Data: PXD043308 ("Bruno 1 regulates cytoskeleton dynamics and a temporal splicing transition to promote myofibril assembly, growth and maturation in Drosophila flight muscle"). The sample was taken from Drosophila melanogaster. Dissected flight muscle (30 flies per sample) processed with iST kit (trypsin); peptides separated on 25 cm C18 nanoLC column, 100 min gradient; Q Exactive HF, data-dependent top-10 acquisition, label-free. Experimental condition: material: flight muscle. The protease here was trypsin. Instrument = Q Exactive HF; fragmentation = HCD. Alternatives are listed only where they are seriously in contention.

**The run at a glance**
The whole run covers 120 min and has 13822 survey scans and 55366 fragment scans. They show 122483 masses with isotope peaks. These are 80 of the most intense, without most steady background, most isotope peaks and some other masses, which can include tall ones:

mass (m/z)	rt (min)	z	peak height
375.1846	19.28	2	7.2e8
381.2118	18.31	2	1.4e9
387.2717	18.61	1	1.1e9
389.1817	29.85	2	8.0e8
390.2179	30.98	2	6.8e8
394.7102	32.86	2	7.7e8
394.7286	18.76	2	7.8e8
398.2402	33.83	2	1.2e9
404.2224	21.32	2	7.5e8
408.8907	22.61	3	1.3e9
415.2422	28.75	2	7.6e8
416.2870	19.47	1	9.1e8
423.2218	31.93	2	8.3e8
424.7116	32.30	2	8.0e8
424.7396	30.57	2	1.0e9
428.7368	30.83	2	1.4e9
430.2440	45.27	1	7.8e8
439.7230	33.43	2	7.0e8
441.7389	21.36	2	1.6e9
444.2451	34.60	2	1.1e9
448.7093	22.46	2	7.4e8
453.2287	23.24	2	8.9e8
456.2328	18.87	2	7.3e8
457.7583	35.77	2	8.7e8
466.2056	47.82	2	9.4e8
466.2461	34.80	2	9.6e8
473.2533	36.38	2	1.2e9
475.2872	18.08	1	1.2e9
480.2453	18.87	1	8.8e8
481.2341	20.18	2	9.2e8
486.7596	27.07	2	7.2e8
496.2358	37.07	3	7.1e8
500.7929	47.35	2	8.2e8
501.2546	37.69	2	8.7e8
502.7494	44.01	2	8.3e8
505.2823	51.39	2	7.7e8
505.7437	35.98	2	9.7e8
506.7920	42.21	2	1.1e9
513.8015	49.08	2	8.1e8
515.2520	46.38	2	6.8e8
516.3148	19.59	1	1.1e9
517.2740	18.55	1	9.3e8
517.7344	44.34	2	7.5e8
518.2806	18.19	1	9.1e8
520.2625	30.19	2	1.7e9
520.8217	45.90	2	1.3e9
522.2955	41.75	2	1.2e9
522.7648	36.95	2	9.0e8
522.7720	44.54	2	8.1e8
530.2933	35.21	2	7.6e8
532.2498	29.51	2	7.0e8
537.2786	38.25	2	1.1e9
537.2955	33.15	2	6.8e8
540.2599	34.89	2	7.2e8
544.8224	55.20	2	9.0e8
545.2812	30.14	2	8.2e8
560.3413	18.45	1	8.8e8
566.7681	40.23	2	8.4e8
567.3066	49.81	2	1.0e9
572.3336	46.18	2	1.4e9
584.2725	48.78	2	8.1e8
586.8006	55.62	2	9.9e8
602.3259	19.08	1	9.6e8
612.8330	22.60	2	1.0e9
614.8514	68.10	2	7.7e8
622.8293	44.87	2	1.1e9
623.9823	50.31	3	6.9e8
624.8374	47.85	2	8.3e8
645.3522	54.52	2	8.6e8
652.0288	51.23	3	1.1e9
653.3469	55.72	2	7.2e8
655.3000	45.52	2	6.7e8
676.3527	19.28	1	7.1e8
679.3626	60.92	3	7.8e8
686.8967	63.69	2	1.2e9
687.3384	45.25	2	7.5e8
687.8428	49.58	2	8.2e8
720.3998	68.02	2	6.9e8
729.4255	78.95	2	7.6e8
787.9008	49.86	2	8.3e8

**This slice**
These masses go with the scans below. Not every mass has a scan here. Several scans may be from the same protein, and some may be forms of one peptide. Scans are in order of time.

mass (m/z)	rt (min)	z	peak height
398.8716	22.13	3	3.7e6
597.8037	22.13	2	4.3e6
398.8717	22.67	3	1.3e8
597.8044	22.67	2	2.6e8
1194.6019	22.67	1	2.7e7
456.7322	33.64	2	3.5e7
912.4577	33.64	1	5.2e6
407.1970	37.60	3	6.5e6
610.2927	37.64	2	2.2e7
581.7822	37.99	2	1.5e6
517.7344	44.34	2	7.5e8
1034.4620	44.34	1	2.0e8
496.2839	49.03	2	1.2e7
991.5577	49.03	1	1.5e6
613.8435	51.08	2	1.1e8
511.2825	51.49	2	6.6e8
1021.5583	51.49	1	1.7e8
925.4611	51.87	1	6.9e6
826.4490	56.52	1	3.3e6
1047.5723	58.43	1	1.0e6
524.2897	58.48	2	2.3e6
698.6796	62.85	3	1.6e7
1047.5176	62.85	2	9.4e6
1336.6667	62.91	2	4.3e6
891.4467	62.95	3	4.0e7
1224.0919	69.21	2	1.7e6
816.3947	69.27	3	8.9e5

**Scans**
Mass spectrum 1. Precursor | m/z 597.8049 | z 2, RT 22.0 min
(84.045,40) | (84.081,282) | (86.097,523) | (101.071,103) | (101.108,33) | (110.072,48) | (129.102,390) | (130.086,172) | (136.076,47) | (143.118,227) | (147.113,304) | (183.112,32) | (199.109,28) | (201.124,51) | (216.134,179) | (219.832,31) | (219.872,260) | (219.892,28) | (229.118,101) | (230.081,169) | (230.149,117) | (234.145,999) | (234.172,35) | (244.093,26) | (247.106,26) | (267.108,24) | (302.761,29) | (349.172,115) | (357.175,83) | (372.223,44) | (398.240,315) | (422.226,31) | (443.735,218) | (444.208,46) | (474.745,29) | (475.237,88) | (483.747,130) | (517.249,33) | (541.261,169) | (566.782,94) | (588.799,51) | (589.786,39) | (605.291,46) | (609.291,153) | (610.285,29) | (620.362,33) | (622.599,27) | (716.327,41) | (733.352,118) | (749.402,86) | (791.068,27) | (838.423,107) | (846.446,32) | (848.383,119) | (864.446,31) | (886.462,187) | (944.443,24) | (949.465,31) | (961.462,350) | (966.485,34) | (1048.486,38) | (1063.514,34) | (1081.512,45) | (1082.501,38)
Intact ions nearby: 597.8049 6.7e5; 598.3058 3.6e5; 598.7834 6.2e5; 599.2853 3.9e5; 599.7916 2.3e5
Interpretation: IDQSK[Methyl]PYDSK
Confidence: 0.90
Competing matches: -
Fragment annotation: [(84.045, "immonium Q-NH3"), (84.081, "immonium K-NH3"), (86.097, "immonium L/I"), (101.071, "immonium Q"), (101.108, "immonium K"), (129.102, "y1-H2O"), (130.086, "y1-NH3"), (136.076, "immonium Y"), (147.113, "y1"), (201.124, "a2"), (216.134, "y2-H2O"), (229.118, "b2"), (230.149, "internal-SK[Methyl]"), (234.145, "y2"), (244.093, "internal-DQ"), (349.172, "y3"), (357.175, "b3"), (444.208, "b4"), (474.745, "y8-H2O^2+"), (475.237, "y8-NH3^2+"), (483.747, "y8^2+"), (541.261, "y9^2+"), (588.799, "prec-H2O^2+"), (609.291, "y5"), (838.423, "y7"), (846.446, "b7"), (944.443, "b8-NH3"), (949.465, "y8-NH3"), (961.462, "b8"), (966.485, "y8"), (1048.486, "b9"), (1063.514, "y9-H2O"), (1081.512, "y9")]

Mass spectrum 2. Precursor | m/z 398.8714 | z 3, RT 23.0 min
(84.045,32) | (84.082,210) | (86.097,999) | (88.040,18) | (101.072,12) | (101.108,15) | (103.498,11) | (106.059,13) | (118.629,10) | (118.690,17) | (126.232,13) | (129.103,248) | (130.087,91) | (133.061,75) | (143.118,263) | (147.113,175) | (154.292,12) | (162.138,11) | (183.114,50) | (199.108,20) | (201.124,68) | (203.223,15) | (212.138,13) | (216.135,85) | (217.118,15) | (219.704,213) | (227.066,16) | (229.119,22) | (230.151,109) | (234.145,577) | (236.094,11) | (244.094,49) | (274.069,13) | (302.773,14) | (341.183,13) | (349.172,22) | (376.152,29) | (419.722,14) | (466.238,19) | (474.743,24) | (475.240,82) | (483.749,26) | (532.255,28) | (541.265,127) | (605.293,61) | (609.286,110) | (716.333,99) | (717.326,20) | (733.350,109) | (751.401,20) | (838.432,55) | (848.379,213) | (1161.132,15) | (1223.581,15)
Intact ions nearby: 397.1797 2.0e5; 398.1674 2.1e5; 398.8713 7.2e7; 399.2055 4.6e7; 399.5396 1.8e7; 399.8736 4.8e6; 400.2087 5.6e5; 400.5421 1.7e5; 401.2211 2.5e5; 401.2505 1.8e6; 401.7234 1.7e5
The same neutral mass as scan 1, at another charge. Shared peaks include that scan's b2, y1, y2, y3, y5, y7, y8^2+ and y9^2+.
Interpretation: IDQSK[Methyl]PYDSK
Confidence: 0.85
Competing matches: -
Fragment annotation: [(84.045, "immonium Q-NH3"), (84.082, "immonium K-NH3"), (86.097, "immonium L/I"), (88.040, "immonium D"), (101.072, "immonium Q"), (101.108, "immonium K"), (129.103, "y1-H2O"), (130.087, "y1-NH3"), (147.113, "y1"), (201.124, "a2"), (212.138, "internal-SK[Methyl]-H2O"), (216.135, "y2-H2O"), (217.118, "y2-NH3"), (229.119, "b2"), (230.151, "internal-SK[Methyl]"), (234.145, "y2"), (244.094, "internal-DQ"), (349.172, "y3"), (376.152, "internal-PYD"), (419.722, "y7^2+"), (474.743, "y8-H2O^2+"), (475.240, "y8-NH3^2+"), (483.749, "y8^2+"), (532.255, "y9-H2O^2+"), (541.265, "y9^2+"), (609.286, "y5"), (751.401, "y6"), (838.432, "y7")]

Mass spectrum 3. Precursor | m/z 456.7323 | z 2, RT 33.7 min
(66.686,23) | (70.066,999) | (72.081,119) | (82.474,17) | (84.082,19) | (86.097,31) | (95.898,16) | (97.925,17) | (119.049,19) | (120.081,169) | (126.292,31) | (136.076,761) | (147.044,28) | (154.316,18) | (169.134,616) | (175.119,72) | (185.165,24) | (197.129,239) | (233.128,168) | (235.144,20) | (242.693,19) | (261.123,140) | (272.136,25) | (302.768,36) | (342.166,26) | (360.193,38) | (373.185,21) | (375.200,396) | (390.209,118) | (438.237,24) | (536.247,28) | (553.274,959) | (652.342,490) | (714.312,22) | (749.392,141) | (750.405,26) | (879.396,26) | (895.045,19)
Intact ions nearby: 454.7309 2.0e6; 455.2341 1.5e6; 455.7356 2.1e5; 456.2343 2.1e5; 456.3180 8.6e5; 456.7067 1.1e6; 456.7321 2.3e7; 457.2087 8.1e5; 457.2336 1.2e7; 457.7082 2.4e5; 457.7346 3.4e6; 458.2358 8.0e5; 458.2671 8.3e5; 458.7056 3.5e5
Interpretation: YPVYTNR
Confidence: 0.99
Competing matches: -
Fragment annotation: [(70.066, "immonium P"), (72.081, "immonium V"), (136.076, "immonium Y"), (169.134, "internal-PV-CO"), (175.119, "y1"), (197.129, "internal-PV"), (233.128, "a2"), (261.123, "b2"), (272.136, "y2-NH3"), (360.193, "b3"), (373.185, "y3-NH3"), (375.200, "y6^2+"), (390.209, "y3"), (536.247, "y4-NH3"), (553.274, "y4"), (652.342, "y5"), (749.392, "y6")]

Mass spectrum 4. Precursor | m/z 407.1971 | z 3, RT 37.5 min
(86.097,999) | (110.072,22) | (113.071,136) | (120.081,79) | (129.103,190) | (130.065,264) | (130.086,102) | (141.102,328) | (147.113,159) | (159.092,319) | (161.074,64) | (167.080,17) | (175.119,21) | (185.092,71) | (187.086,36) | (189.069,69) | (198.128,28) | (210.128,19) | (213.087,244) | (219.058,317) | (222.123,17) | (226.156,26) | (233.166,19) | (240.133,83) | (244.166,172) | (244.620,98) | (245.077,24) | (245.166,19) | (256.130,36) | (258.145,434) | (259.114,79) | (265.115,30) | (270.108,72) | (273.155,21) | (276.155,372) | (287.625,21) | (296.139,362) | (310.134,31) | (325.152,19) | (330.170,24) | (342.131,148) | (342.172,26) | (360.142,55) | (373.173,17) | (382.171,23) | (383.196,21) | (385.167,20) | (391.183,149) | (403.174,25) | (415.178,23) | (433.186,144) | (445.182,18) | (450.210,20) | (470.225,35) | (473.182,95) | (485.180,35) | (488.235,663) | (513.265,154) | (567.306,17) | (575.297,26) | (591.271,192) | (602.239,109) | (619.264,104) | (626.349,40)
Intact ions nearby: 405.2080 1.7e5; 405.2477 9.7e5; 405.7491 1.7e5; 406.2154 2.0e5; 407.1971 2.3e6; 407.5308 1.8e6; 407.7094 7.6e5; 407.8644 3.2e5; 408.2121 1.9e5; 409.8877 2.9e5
Interpretation: [Carbamidomethyl]-KSC[Carbamidomethyl]WIPDEK
Confidence: 0.45
Competing matches: K[Carbamidomethyl]SC[Carbamidomethyl]WIPDEK (prob. 0.30)
The peaks do not settle the modification site.
Fragment annotation, taking the likeliest candidate: [(86.097, "immonium L/I"), (129.103, "y1-H2O"), (130.086, "y1-NH3"), (147.113, "y1"), (159.092, "immonium W"), (185.092, "internal-PD-CO"), (187.086, "y3-H2O^2+"), (213.087, "internal-PD"), (244.620, "y4^2+"), (245.077, "internal-DE"), (256.130, "b2-NH3"), (258.145, "y2-H2O"), (273.155, "b2"), (276.155, "y2"), (310.134, "b4^2+"), (342.131, "internal-PDE"), (373.173, "y3-H2O"), (391.183, "y3"), (415.178, "b3-H2O"), (433.186, "b3"), (470.225, "y4-H2O"), (488.235, "y4"), (591.271, "a4"), (602.239, "b4-NH3"), (619.264, "b4")]

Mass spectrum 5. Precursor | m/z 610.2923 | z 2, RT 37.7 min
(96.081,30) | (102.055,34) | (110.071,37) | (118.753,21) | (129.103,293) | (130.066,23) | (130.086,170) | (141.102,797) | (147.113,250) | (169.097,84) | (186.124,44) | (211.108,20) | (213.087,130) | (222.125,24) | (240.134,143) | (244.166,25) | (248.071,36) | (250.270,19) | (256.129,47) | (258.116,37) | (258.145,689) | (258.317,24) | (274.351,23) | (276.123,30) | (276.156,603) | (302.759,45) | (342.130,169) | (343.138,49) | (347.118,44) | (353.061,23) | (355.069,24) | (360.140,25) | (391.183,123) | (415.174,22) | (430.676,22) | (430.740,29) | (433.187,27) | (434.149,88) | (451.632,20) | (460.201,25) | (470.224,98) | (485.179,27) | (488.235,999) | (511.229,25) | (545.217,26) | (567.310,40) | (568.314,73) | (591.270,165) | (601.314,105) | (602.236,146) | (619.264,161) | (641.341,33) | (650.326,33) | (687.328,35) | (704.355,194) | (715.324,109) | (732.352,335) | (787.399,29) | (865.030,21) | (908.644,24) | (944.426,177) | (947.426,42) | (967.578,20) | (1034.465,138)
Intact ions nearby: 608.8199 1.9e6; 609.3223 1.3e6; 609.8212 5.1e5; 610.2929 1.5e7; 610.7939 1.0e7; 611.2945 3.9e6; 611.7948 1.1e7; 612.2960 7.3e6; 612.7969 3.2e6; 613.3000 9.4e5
Interpretation: K[Carbamidomethyl]SC[Carbamidomethyl]WIPDEK
Confidence: 0.55
Competing matches: [Carbamidomethyl]-KSC[Carbamidomethyl]WIPDEK (prob. 0.30)
The peaks do not settle the modification site.
Fragment annotation, taking the likeliest candidate: [(102.055, "immonium E"), (129.103, "y1-H2O"), (130.086, "y1-NH3"), (147.113, "y1"), (213.087, "internal-PD"), (248.071, "internal-SC[Carbamidomethyl]"), (256.129, "b2-NH3"), (258.145, "y2-H2O"), (276.156, "y2"), (342.130, "internal-PDE"), (347.118, "internal-C[Carbamidomethyl]W"), (391.183, "y3"), (415.174, "b3-H2O"), (433.187, "b3"), (434.149, "internal-SC[Carbamidomethyl]W"), (460.201, "internal-C[Carbamidomethyl]WI"), (470.224, "y4-H2O"), (488.235, "y4"), (591.270, "a4"), (601.314, "y5"), (602.236, "b4-NH3"), (619.264, "b4"), (704.355, "a5"), (715.324, "b5-NH3"), (732.352, "b5"), (787.399, "y6"), (944.426, "b7"), (947.426, "y7"), (1034.465, "y8")]

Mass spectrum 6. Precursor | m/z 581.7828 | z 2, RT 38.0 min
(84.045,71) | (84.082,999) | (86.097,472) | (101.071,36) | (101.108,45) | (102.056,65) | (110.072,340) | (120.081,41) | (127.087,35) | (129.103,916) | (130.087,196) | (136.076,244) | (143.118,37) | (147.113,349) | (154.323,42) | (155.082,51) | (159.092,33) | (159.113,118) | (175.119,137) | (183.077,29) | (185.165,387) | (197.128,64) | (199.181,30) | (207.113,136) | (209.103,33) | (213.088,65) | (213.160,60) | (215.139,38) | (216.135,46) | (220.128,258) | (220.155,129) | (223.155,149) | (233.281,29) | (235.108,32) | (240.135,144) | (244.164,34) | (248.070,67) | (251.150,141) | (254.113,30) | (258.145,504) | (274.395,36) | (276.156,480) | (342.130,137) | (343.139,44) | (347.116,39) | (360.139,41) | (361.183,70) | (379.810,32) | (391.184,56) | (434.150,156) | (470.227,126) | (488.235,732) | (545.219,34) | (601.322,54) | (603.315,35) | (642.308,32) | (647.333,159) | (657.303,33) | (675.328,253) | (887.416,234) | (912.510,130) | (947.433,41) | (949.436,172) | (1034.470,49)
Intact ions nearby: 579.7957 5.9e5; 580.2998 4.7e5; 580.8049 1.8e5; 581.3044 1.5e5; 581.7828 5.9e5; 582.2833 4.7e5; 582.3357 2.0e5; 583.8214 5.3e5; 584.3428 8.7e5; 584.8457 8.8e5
Interpretation: KSC[Carbamidomethyl]WIPDEK
Confidence: 0.99
Competing matches: -
Fragment annotation: [(84.045, "immonium E-H2O"), (84.082, "immonium K-NH3"), (86.097, "immonium L/I"), (101.108, "a1"), (102.056, "immonium E"), (129.103, "y1-H2O"), (130.087, "y1-NH3"), (147.113, "y1"), (159.092, "immonium W"), (216.135, "b2"), (258.145, "y2-H2O"), (276.156, "y2"), (342.130, "internal-PDE"), (391.184, "y3"), (434.150, "internal-SC[Carbamidomethyl]W"), (470.227, "y4-H2O"), (488.235, "y4"), (545.219, "b4-NH3"), (601.322, "y5"), (647.333, "a5"), (675.328, "b5"), (887.416, "b7"), (947.433, "y7"), (1034.470, "y8")]

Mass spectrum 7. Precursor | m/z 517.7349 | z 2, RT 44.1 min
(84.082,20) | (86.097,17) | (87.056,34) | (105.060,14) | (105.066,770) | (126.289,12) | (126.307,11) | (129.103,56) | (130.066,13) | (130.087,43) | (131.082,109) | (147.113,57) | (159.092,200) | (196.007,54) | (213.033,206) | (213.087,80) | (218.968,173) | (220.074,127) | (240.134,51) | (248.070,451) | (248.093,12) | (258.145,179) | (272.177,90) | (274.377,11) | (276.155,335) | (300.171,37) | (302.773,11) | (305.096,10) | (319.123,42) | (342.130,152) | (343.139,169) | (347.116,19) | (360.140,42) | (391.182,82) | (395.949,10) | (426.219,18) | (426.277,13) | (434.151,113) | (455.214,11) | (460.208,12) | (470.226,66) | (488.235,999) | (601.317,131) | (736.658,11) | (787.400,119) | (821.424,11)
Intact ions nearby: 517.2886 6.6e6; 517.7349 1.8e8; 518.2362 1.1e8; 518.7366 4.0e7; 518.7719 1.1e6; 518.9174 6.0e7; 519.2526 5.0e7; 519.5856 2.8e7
Compared with scan 6, the neutral mass is about 128.10 Da lighter. Recurring here: that scan's y1, y2, y3, y4 and y5.
Interpretation: SC[Carbamidomethyl]WIPDEK
Confidence: 0.99
Competing matches: -
Fragment annotation: [(84.082, "immonium K-NH3"), (86.097, "immonium L/I"), (129.103, "y1-H2O"), (130.087, "y1-NH3"), (147.113, "y1"), (159.092, "immonium W"), (213.087, "internal-PD"), (220.074, "a2"), (248.070, "b2"), (258.145, "y2-H2O"), (272.177, "internal-WI-CO"), (276.155, "y2"), (300.171, "internal-WI"), (319.123, "internal-C[Carbamidomethyl]W-CO"), (342.130, "internal-PDE"), (347.116, "internal-C[Carbamidomethyl]W"), (391.182, "y3"), (434.151, "b3"), (455.214, "internal-IPDE"), (470.226, "y4-H2O"), (488.235, "y4"), (601.317, "y5"), (787.400, "y6")]

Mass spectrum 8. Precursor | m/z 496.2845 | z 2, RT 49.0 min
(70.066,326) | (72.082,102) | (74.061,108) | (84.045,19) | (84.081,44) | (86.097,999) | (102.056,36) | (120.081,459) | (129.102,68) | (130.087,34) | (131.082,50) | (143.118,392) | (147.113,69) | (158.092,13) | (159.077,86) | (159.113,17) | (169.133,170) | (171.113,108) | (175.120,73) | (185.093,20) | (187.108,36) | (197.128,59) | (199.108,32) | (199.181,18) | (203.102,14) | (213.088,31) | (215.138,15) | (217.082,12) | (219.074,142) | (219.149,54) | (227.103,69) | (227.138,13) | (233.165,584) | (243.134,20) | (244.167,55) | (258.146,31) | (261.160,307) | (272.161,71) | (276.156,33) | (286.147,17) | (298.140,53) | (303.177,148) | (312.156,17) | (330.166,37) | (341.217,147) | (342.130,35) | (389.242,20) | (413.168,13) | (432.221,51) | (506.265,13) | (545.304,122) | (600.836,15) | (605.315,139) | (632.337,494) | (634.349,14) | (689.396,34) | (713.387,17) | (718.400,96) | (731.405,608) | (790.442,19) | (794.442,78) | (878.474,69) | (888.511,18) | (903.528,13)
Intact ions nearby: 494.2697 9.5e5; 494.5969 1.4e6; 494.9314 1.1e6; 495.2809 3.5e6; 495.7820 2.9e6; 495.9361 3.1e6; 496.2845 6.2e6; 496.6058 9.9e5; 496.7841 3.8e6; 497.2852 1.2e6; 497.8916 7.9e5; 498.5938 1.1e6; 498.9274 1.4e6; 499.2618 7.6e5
Interpretation: LFVSLEQR
Confidence: 0.99
Competing matches: -
Fragment annotation: [(72.082, "immonium V"), (84.045, "immonium E-H2O"), (86.097, "immonium L/I"), (102.056, "immonium E"), (120.081, "immonium F"), (158.092, "y1-NH3"), (159.113, "internal-VS-CO"), (175.120, "y1"), (187.108, "internal-VS"), (215.138, "internal-LE-CO"), (233.165, "a2"), (243.134, "internal-LE"), (261.160, "b2"), (303.177, "y2"), (312.156, "internal-SLE-H2O"), (330.166, "internal-SLE"), (432.221, "y3"), (545.304, "y4"), (632.337, "y5"), (731.405, "y6"), (878.474, "y7")]

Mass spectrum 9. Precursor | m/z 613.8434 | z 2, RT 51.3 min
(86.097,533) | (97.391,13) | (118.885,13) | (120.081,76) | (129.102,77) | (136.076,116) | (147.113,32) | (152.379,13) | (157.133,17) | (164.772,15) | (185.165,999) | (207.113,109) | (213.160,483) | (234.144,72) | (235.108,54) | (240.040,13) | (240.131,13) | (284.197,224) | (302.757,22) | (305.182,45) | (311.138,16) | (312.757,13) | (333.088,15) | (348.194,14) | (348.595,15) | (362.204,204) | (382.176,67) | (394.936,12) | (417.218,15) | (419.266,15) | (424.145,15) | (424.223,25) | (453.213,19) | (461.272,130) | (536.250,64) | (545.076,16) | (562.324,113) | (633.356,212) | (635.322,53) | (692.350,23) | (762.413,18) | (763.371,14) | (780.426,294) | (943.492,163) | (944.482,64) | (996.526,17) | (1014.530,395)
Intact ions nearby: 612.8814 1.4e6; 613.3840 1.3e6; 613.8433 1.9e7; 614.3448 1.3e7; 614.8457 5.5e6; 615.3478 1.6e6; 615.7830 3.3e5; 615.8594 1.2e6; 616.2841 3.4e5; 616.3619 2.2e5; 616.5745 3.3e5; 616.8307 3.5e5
Interpretation: VIAYFATVGASK
Confidence: 0.99
Competing matches: -
Fragment annotation: [(86.097, "immonium L/I"), (120.081, "immonium F"), (129.102, "y1-H2O"), (136.076, "immonium Y"), (147.113, "y1"), (185.165, "a2"), (207.113, "internal-AY-CO"), (213.160, "b2"), (234.144, "y2"), (235.108, "internal-AY"), (284.197, "b3"), (305.182, "y3"), (311.138, "internal-YF"), (348.194, "internal-IAY"), (362.204, "y4"), (382.176, "internal-AYF"), (453.213, "internal-AYFA"), (461.272, "y5"), (562.324, "y6"), (633.356, "y7"), (762.413, "y8-H2O"), (780.426, "y8"), (943.492, "y9"), (996.526, "y10-H2O"), (1014.530, "y10")]

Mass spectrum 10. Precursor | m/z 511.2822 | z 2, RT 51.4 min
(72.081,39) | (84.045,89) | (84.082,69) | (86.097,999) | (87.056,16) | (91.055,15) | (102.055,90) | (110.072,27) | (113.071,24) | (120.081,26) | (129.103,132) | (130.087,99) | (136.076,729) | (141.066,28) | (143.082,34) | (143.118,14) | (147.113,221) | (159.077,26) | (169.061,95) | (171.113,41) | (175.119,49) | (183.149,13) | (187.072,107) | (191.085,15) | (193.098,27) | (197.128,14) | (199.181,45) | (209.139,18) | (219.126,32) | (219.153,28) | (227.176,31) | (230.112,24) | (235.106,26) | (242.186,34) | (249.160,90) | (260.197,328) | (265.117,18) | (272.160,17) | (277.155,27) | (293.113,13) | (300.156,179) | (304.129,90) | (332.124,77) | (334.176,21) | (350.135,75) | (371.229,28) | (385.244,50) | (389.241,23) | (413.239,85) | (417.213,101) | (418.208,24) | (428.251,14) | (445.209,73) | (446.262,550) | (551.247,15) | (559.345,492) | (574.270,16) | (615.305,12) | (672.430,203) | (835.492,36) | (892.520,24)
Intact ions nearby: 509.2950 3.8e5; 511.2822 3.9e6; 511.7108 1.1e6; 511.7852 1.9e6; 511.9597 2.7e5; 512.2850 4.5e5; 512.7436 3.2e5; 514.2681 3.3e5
Interpretation: EGYLLGEIK
Confidence: 0.99
Competing matches: -
Fragment annotation: [(84.045, "immonium E-H2O"), (84.082, "immonium K-NH3"), (86.097, "immonium L/I"), (102.055, "a1"), (129.103, "y1-H2O"), (130.087, "y1-NH3"), (136.076, "immonium Y"), (143.118, "internal-LG-CO"), (147.113, "y1"), (159.077, "a2"), (169.061, "b2-H2O"), (171.113, "internal-LG"), (187.072, "b2"), (199.181, "internal-LL-CO"), (227.176, "internal-LL"), (242.186, "y2-H2O"), (249.160, "internal-YL-CO"), (260.197, "y2"), (277.155, "internal-YL"), (300.156, "internal-LGE"), (332.124, "b3-H2O"), (334.176, "internal-GYL"), (350.135, "b3"), (371.229, "y3-H2O"), (389.241, "y3"), (413.239, "internal-LLGE"), (428.251, "y4-H2O"), (445.209, "b4-H2O"), (446.262, "y4"), (559.345, "y5"), (672.430, "y6"), (835.492, "y7"), (892.520, "y8")]

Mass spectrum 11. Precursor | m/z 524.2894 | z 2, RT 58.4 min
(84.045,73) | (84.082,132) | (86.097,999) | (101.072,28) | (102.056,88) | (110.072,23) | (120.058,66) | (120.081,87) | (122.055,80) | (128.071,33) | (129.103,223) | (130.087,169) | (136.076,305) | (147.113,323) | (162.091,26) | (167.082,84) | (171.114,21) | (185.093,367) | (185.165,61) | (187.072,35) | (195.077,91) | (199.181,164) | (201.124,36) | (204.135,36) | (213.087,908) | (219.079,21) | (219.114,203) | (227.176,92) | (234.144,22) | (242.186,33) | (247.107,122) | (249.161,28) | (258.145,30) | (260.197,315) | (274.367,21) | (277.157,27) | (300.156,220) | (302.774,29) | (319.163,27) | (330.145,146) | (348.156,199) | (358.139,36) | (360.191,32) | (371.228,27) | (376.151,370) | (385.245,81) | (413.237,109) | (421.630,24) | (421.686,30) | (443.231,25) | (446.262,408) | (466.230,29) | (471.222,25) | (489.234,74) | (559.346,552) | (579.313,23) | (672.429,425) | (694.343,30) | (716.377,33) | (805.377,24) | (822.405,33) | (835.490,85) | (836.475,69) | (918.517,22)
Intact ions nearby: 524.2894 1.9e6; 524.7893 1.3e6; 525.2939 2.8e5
Compared with scan 10, this peptide measures about 26.01 Da heavier. Recurring here: scan 10's y1, y2, y4, y5, y6 and y7. Shifted by that mass: scan 10's b2 to 213.087, b3 to 376.151.
Interpretation: [Delta:H(2)C(2)]-EGYLLGEIK
Confidence: 0.85
Competing matches: -
Fragment annotation: [(84.045, "immonium E-H2O"), (84.082, "immonium K-NH3"), (86.097, "immonium L/I"), (102.056, "immonium E"), (128.071, "a1"), (129.103, "y1-H2O"), (130.087, "y1-NH3"), (136.076, "immonium Y"), (147.113, "y1"), (171.114, "internal-LG"), (185.093, "a2"), (187.072, "internal-GE"), (195.077, "b2-H2O"), (199.181, "internal-LL-CO"), (213.087, "b2"), (227.176, "internal-LL"), (242.186, "y2-H2O"), (249.161, "internal-YL-CO"), (260.197, "y2"), (277.157, "internal-YL"), (300.156, "internal-LGE"), (348.156, "a3"), (358.139, "b3-H2O"), (371.228, "y3-H2O"), (376.151, "b3"), (413.237, "internal-LLGE"), (446.262, "y4"), (471.222, "b4-H2O"), (489.234, "b4"), (559.346, "y5"), (672.429, "y6"), (835.490, "y7")]

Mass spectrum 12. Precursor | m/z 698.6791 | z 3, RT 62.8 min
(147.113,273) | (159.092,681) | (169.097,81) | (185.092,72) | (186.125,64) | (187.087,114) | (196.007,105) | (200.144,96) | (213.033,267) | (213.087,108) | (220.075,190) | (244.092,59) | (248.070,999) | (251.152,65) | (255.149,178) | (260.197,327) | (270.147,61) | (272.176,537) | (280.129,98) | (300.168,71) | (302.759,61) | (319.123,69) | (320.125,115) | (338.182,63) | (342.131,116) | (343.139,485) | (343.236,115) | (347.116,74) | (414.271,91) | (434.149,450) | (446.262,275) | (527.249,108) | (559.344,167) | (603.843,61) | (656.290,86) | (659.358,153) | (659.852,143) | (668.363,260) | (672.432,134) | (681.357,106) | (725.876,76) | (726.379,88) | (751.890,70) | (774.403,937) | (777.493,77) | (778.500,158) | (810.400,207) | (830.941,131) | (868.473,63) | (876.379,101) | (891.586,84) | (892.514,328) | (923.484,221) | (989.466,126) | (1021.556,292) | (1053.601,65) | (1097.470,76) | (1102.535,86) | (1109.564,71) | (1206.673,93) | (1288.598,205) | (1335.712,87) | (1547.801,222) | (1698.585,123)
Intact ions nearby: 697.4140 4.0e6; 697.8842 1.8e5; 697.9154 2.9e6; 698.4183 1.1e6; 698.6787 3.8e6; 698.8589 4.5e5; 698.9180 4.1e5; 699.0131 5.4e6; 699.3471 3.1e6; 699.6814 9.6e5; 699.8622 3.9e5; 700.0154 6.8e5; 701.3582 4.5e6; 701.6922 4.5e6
Compared with scan 7, this peptide measures about 1059.56 Da heavier. Shared peaks include that scan's b2, b3 and y1. Shifted by that mass: scan 7's y2 to 1335.712 (y11 here), y4 to 1547.801 (y13 here).
Interpretation: SC[Carbamidomethyl]WIPDEK[Carbamidomethyl]EGYLLGEIK
Confidence: 0.90
Competing matches: -
Fragment annotation: [(147.113, "y1"), (159.092, "immonium W"), (185.092, "internal-PD-CO"), (213.087, "internal-PD"), (220.075, "a2"), (248.070, "b2"), (260.197, "y2"), (272.176, "internal-WI-CO"), (300.168, "internal-WI"), (319.123, "internal-C[Carbamidomethyl]W-CO"), (342.131, "internal-PDE"), (347.116, "internal-C[Carbamidomethyl]W"), (434.149, "b3"), (446.262, "y4"), (527.249, "internal-PDEK[Carbamidomethyl]"), (559.344, "y5"), (603.843, "y10^2+"), (656.290, "internal-PDEK[Carbamidomethyl]E"), (659.358, "y11-H2O^2+"), (659.852, "y11-NH3^2+"), (668.363, "y11^2+"), (672.432, "y6"), (725.876, "y12^2+"), (726.379, "y12^2+ iso1"), (774.403, "y13^2+"), (830.941, "y14^2+"), (892.514, "y8"), (1021.556, "y9"), (1206.673, "y10"), (1335.712, "y11"), (1547.801, "y13")]

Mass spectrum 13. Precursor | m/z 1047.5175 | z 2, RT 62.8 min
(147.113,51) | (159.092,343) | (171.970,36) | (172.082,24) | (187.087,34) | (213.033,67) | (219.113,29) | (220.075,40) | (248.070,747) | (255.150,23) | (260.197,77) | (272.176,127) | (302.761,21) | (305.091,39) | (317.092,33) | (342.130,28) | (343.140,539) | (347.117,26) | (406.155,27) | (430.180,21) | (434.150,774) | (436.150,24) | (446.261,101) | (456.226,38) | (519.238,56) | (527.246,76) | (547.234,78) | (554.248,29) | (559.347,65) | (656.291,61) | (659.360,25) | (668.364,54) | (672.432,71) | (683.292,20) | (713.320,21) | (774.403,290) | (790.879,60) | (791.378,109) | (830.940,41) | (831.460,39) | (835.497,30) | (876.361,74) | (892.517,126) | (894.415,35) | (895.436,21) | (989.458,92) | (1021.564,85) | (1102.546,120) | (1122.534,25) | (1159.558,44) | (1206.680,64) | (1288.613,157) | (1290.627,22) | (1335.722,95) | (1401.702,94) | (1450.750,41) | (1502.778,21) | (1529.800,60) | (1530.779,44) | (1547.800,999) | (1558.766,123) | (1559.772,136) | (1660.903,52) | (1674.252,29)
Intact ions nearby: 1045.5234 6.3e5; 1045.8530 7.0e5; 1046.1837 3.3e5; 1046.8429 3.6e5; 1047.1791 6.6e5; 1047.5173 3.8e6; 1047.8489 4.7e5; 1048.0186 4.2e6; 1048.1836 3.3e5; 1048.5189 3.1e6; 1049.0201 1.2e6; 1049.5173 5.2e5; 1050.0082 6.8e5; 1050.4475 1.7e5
Same neutral mass as scan 12, in a different charge state and at about the same time. Recurring here: scan 12's y8, y9, y10, y11, y11^2+, y13, y13^2+ and y14^2+.
Interpretation: SC[Carbamidomethyl]WIPDEK[Carbamidomethyl]EGYLLGEIK
Confidence: 0.90
Competing matches: -
Fragment annotation: [(147.113, "y1"), (159.092, "immonium W"), (220.075, "a2"), (248.070, "b2"), (260.197, "y2"), (342.130, "internal-PDE"), (347.117, "internal-C[Carbamidomethyl]W"), (406.155, "a3"), (434.150, "b3"), (446.261, "y4"), (519.238, "a4"), (527.246, "internal-PDEK[Carbamidomethyl]"), (547.234, "b4"), (559.347, "y5"), (656.291, "internal-PDEK[Carbamidomethyl]E"), (659.360, "y11-H2O^2+"), (668.364, "y11^2+"), (672.432, "y6"), (774.403, "y13^2+"), (830.940, "y14^2+"), (835.497, "y7"), (892.517, "y8"), (1021.564, "y9"), (1206.680, "y10"), (1335.722, "y11"), (1450.750, "y12"), (1529.800, "y13-H2O"), (1530.779, "y13-NH3"), (1547.800, "y13"), (1660.903, "y14")]

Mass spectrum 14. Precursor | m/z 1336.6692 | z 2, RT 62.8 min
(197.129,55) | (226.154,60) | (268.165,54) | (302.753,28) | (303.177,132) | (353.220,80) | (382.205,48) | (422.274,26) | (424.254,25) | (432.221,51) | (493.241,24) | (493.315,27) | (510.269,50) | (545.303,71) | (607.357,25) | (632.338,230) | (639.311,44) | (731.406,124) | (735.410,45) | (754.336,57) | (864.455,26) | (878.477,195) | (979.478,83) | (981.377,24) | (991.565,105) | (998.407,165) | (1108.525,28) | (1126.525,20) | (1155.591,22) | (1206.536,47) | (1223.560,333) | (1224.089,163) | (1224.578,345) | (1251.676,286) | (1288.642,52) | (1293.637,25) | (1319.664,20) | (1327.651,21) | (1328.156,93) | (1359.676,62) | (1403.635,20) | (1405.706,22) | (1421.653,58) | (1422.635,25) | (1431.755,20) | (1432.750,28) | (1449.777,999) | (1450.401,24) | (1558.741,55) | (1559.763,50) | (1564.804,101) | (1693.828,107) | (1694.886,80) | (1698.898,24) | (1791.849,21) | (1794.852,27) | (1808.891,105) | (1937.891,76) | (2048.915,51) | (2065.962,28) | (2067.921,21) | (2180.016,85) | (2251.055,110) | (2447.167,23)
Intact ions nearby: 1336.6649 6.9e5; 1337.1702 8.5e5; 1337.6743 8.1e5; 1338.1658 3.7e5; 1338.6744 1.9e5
Against scan 8, the neutral mass is about 1680.77 Da heavier. The peaks in common include that scan's y2, y3, y4, y5, y6 and y7.
Interpretation: PKPVANQEDEDPTPYLFVSLEQR
Confidence: 0.99
Competing matches: -
Fragment annotation: [(197.129, "internal-PV"), (226.154, "b2"), (268.165, "internal-PVA"), (303.177, "y2"), (382.205, "internal-PVAN"), (422.274, "b4"), (432.221, "y3"), (493.315, "b5"), (510.269, "internal-PVANQ"), (545.303, "y4"), (607.357, "b6"), (632.338, "y5"), (639.311, "internal-PVANQE"), (731.406, "y6"), (735.410, "b7"), (864.455, "b8"), (878.477, "y7"), (979.478, "b9"), (991.565, "y8"), (1108.525, "b10"), (1206.536, "b11-NH3"), (1223.560, "b11"), (1224.089, "y21^2+"), (1251.676, "y10"), (1327.651, "prec-H2O^2+"), (1328.156, "prec-NH3^2+"), (1403.635, "b13-H2O"), (1421.653, "b13"), (1431.755, "y12-H2O"), (1432.750, "y12-NH3"), (1449.777, "y12"), (1564.804, "y13"), (1693.828, "y14"), (1791.849, "y15-NH3"), (1794.852, "b16"), (1808.891, "y15"), (1937.891, "y16"), (2048.915, "y17-NH3"), (2065.962, "y17"), (2180.016, "y18"), (2251.055, "y19"), (2447.167, "y21")]

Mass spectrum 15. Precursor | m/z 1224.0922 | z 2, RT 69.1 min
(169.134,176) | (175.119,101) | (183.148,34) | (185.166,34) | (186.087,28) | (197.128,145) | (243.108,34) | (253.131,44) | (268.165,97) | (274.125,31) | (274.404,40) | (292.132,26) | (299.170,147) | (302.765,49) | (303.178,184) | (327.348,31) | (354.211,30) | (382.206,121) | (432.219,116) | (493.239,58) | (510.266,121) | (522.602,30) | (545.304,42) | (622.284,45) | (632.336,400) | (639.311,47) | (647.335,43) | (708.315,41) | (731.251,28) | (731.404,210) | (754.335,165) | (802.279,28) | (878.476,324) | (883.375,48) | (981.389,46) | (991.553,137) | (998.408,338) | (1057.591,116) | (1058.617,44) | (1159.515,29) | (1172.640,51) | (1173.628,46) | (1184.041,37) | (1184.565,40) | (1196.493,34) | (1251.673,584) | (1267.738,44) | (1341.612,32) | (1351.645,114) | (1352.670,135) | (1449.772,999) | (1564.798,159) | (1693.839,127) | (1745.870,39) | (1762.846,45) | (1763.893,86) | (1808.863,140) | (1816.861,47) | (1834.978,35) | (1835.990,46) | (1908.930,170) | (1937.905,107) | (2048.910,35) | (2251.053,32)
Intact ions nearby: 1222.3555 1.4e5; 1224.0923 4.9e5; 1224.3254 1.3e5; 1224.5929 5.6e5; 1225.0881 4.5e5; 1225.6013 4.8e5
Against scan 14, this peptide measures about 225.15 Da lighter. The peaks in common include scan 14's y8, y10, y12, y13, y14, y15, y16 and y19. Moved by the same mass: that scan's b5 to 268.165 (b3 here), b6 to 382.206 (b4 here), b7 to 510.266 (b5 here), b8 to 639.311 (b6 here), b9 to 754.335 (b7 here).
Interpretation: PVANQEDEDPTPYLFVSLEQR
Confidence: 0.99
Competing matches: -
Fragment annotation: [(169.134, "a2"), (175.119, "y1"), (186.087, "internal-AN"), (197.128, "b2"), (243.108, "internal-NQ"), (268.165, "b3"), (303.178, "y2"), (354.211, "a4"), (382.206, "b4"), (432.219, "y3"), (493.239, "b5-NH3"), (510.266, "b5"), (545.304, "y4"), (622.284, "b6-NH3"), (632.336, "y5"), (639.311, "b6"), (731.404, "y6"), (754.335, "b7"), (878.476, "y7"), (883.375, "b8"), (981.389, "b9-NH3"), (991.553, "y8"), (998.408, "b9"), (1196.493, "b11"), (1251.673, "y10"), (1449.772, "y12"), (1564.798, "y13"), (1693.839, "y14"), (1808.863, "y15"), (1937.905, "y16"), (2251.053, "y19")]

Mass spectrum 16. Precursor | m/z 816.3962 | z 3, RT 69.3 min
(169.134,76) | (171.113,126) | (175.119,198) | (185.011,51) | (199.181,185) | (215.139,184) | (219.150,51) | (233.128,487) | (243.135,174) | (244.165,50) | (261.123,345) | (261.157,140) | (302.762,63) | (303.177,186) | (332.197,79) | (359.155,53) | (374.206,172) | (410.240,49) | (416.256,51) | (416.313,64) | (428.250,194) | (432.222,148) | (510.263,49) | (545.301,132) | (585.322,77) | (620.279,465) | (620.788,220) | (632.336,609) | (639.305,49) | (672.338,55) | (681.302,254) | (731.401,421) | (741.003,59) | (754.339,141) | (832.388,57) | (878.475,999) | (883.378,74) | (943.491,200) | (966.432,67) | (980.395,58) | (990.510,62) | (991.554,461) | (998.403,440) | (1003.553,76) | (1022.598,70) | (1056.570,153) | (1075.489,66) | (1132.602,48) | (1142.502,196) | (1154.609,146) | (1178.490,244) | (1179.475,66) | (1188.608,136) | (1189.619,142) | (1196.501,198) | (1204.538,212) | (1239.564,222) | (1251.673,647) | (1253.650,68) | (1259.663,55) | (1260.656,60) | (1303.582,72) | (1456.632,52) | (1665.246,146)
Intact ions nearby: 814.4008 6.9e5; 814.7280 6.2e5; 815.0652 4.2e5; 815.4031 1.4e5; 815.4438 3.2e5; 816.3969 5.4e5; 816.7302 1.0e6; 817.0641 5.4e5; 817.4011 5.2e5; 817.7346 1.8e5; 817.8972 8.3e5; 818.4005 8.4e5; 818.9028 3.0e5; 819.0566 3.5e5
Same neutral mass as scan 15, at another charge and at about the same time. The peaks in common include that scan's y2, y3, y4, y5, y6, y7, y8 and y10.
Interpretation: PVANQEDEDPTPYLFVSLEQR
Confidence: 0.99
Competing matches: -
Fragment annotation: [(169.134, "a2"), (171.113, "internal-VA"), (175.119, "y1"), (215.139, "internal-LE-CO"), (233.128, "internal-PY-CO"), (243.135, "internal-LE"), (261.123, "internal-PY"), (261.157, "internal-LF"), (303.177, "y2"), (374.206, "internal-PYL"), (432.222, "y3"), (510.263, "b5"), (545.301, "y4"), (632.336, "y5"), (639.305, "b6"), (731.401, "y6"), (754.339, "b7"), (878.475, "y7"), (883.378, "b8"), (980.395, "b9-H2O"), (991.554, "y8"), (998.403, "b9"), (1154.609, "y9"), (1178.490, "b11-H2O"), (1179.475, "b11-NH3"), (1196.501, "b11"), (1251.673, "y10"), (1456.632, "b13")]

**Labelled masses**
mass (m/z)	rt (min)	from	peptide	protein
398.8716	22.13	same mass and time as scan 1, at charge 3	IDQSK[Methyl]PYDSK	Mhc
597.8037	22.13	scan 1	IDQSK[Methyl]PYDSK	Mhc
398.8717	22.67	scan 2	IDQSK[Methyl]PYDSK	Mhc
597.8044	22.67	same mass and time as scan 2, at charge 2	IDQSK[Methyl]PYDSK	Mhc
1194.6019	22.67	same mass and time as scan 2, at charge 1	IDQSK[Methyl]PYDSK	Mhc
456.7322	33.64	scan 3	YPVYTNR	Mhc
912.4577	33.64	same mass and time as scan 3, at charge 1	YPVYTNR	Mhc
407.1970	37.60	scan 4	[Carbamidomethyl]-KSC[Carbamidomethyl]WIPDEK (only a guess)	Mhc, if the peptide is right
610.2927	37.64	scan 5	K[Carbamidomethyl]SC[Carbamidomethyl]WIPDEK (site uncertain)	Mhc
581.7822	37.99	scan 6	KSC[Carbamidomethyl]WIPDEK	Mhc
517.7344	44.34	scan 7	SC[Carbamidomethyl]WIPDEK	Mhc
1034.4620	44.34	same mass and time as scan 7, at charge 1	SC[Carbamidomethyl]WIPDEK	Mhc
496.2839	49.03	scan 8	LFVSLEQR	Mhc
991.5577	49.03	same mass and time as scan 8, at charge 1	LFVSLEQR	Mhc
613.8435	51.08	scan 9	VIAYFATVGASK	Mhc
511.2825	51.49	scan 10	EGYLLGEIK	Mhc
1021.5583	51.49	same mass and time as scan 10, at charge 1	EGYLLGEIK	Mhc
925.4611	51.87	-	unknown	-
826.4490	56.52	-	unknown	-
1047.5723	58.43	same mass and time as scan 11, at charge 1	[Delta:H(2)C(2)]-EGYLLGEIK	Mhc
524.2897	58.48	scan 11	[Delta:H(2)C(2)]-EGYLLGEIK	Mhc
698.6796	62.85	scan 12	SC[Carbamidomethyl]WIPDEK[Carbamidomethyl]EGYLLGEIK	Mhc
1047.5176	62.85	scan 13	SC[Carbamidomethyl]WIPDEK[Carbamidomethyl]EGYLLGEIK	Mhc
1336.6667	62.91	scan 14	PKPVANQEDEDPTPYLFVSLEQR	Mhc
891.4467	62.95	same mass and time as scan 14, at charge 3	PKPVANQEDEDPTPYLFVSLEQR	Mhc
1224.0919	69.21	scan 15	PVANQEDEDPTPYLFVSLEQR	Mhc
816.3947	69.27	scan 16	PVANQEDEDPTPYLFVSLEQR	Mhc

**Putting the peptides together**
- Scans 1, 2, 3, 5, 6, 7, 8, 9, 10, 11, 12, 13, 14, 15 and 16: 10 peptides of Myosin heavy chain, muscle (Mhc, P05661). These scans cover residues 2-24, 26-53, 132-138 and 192-203 of its 1962 residues. Scan 4 may belong here too.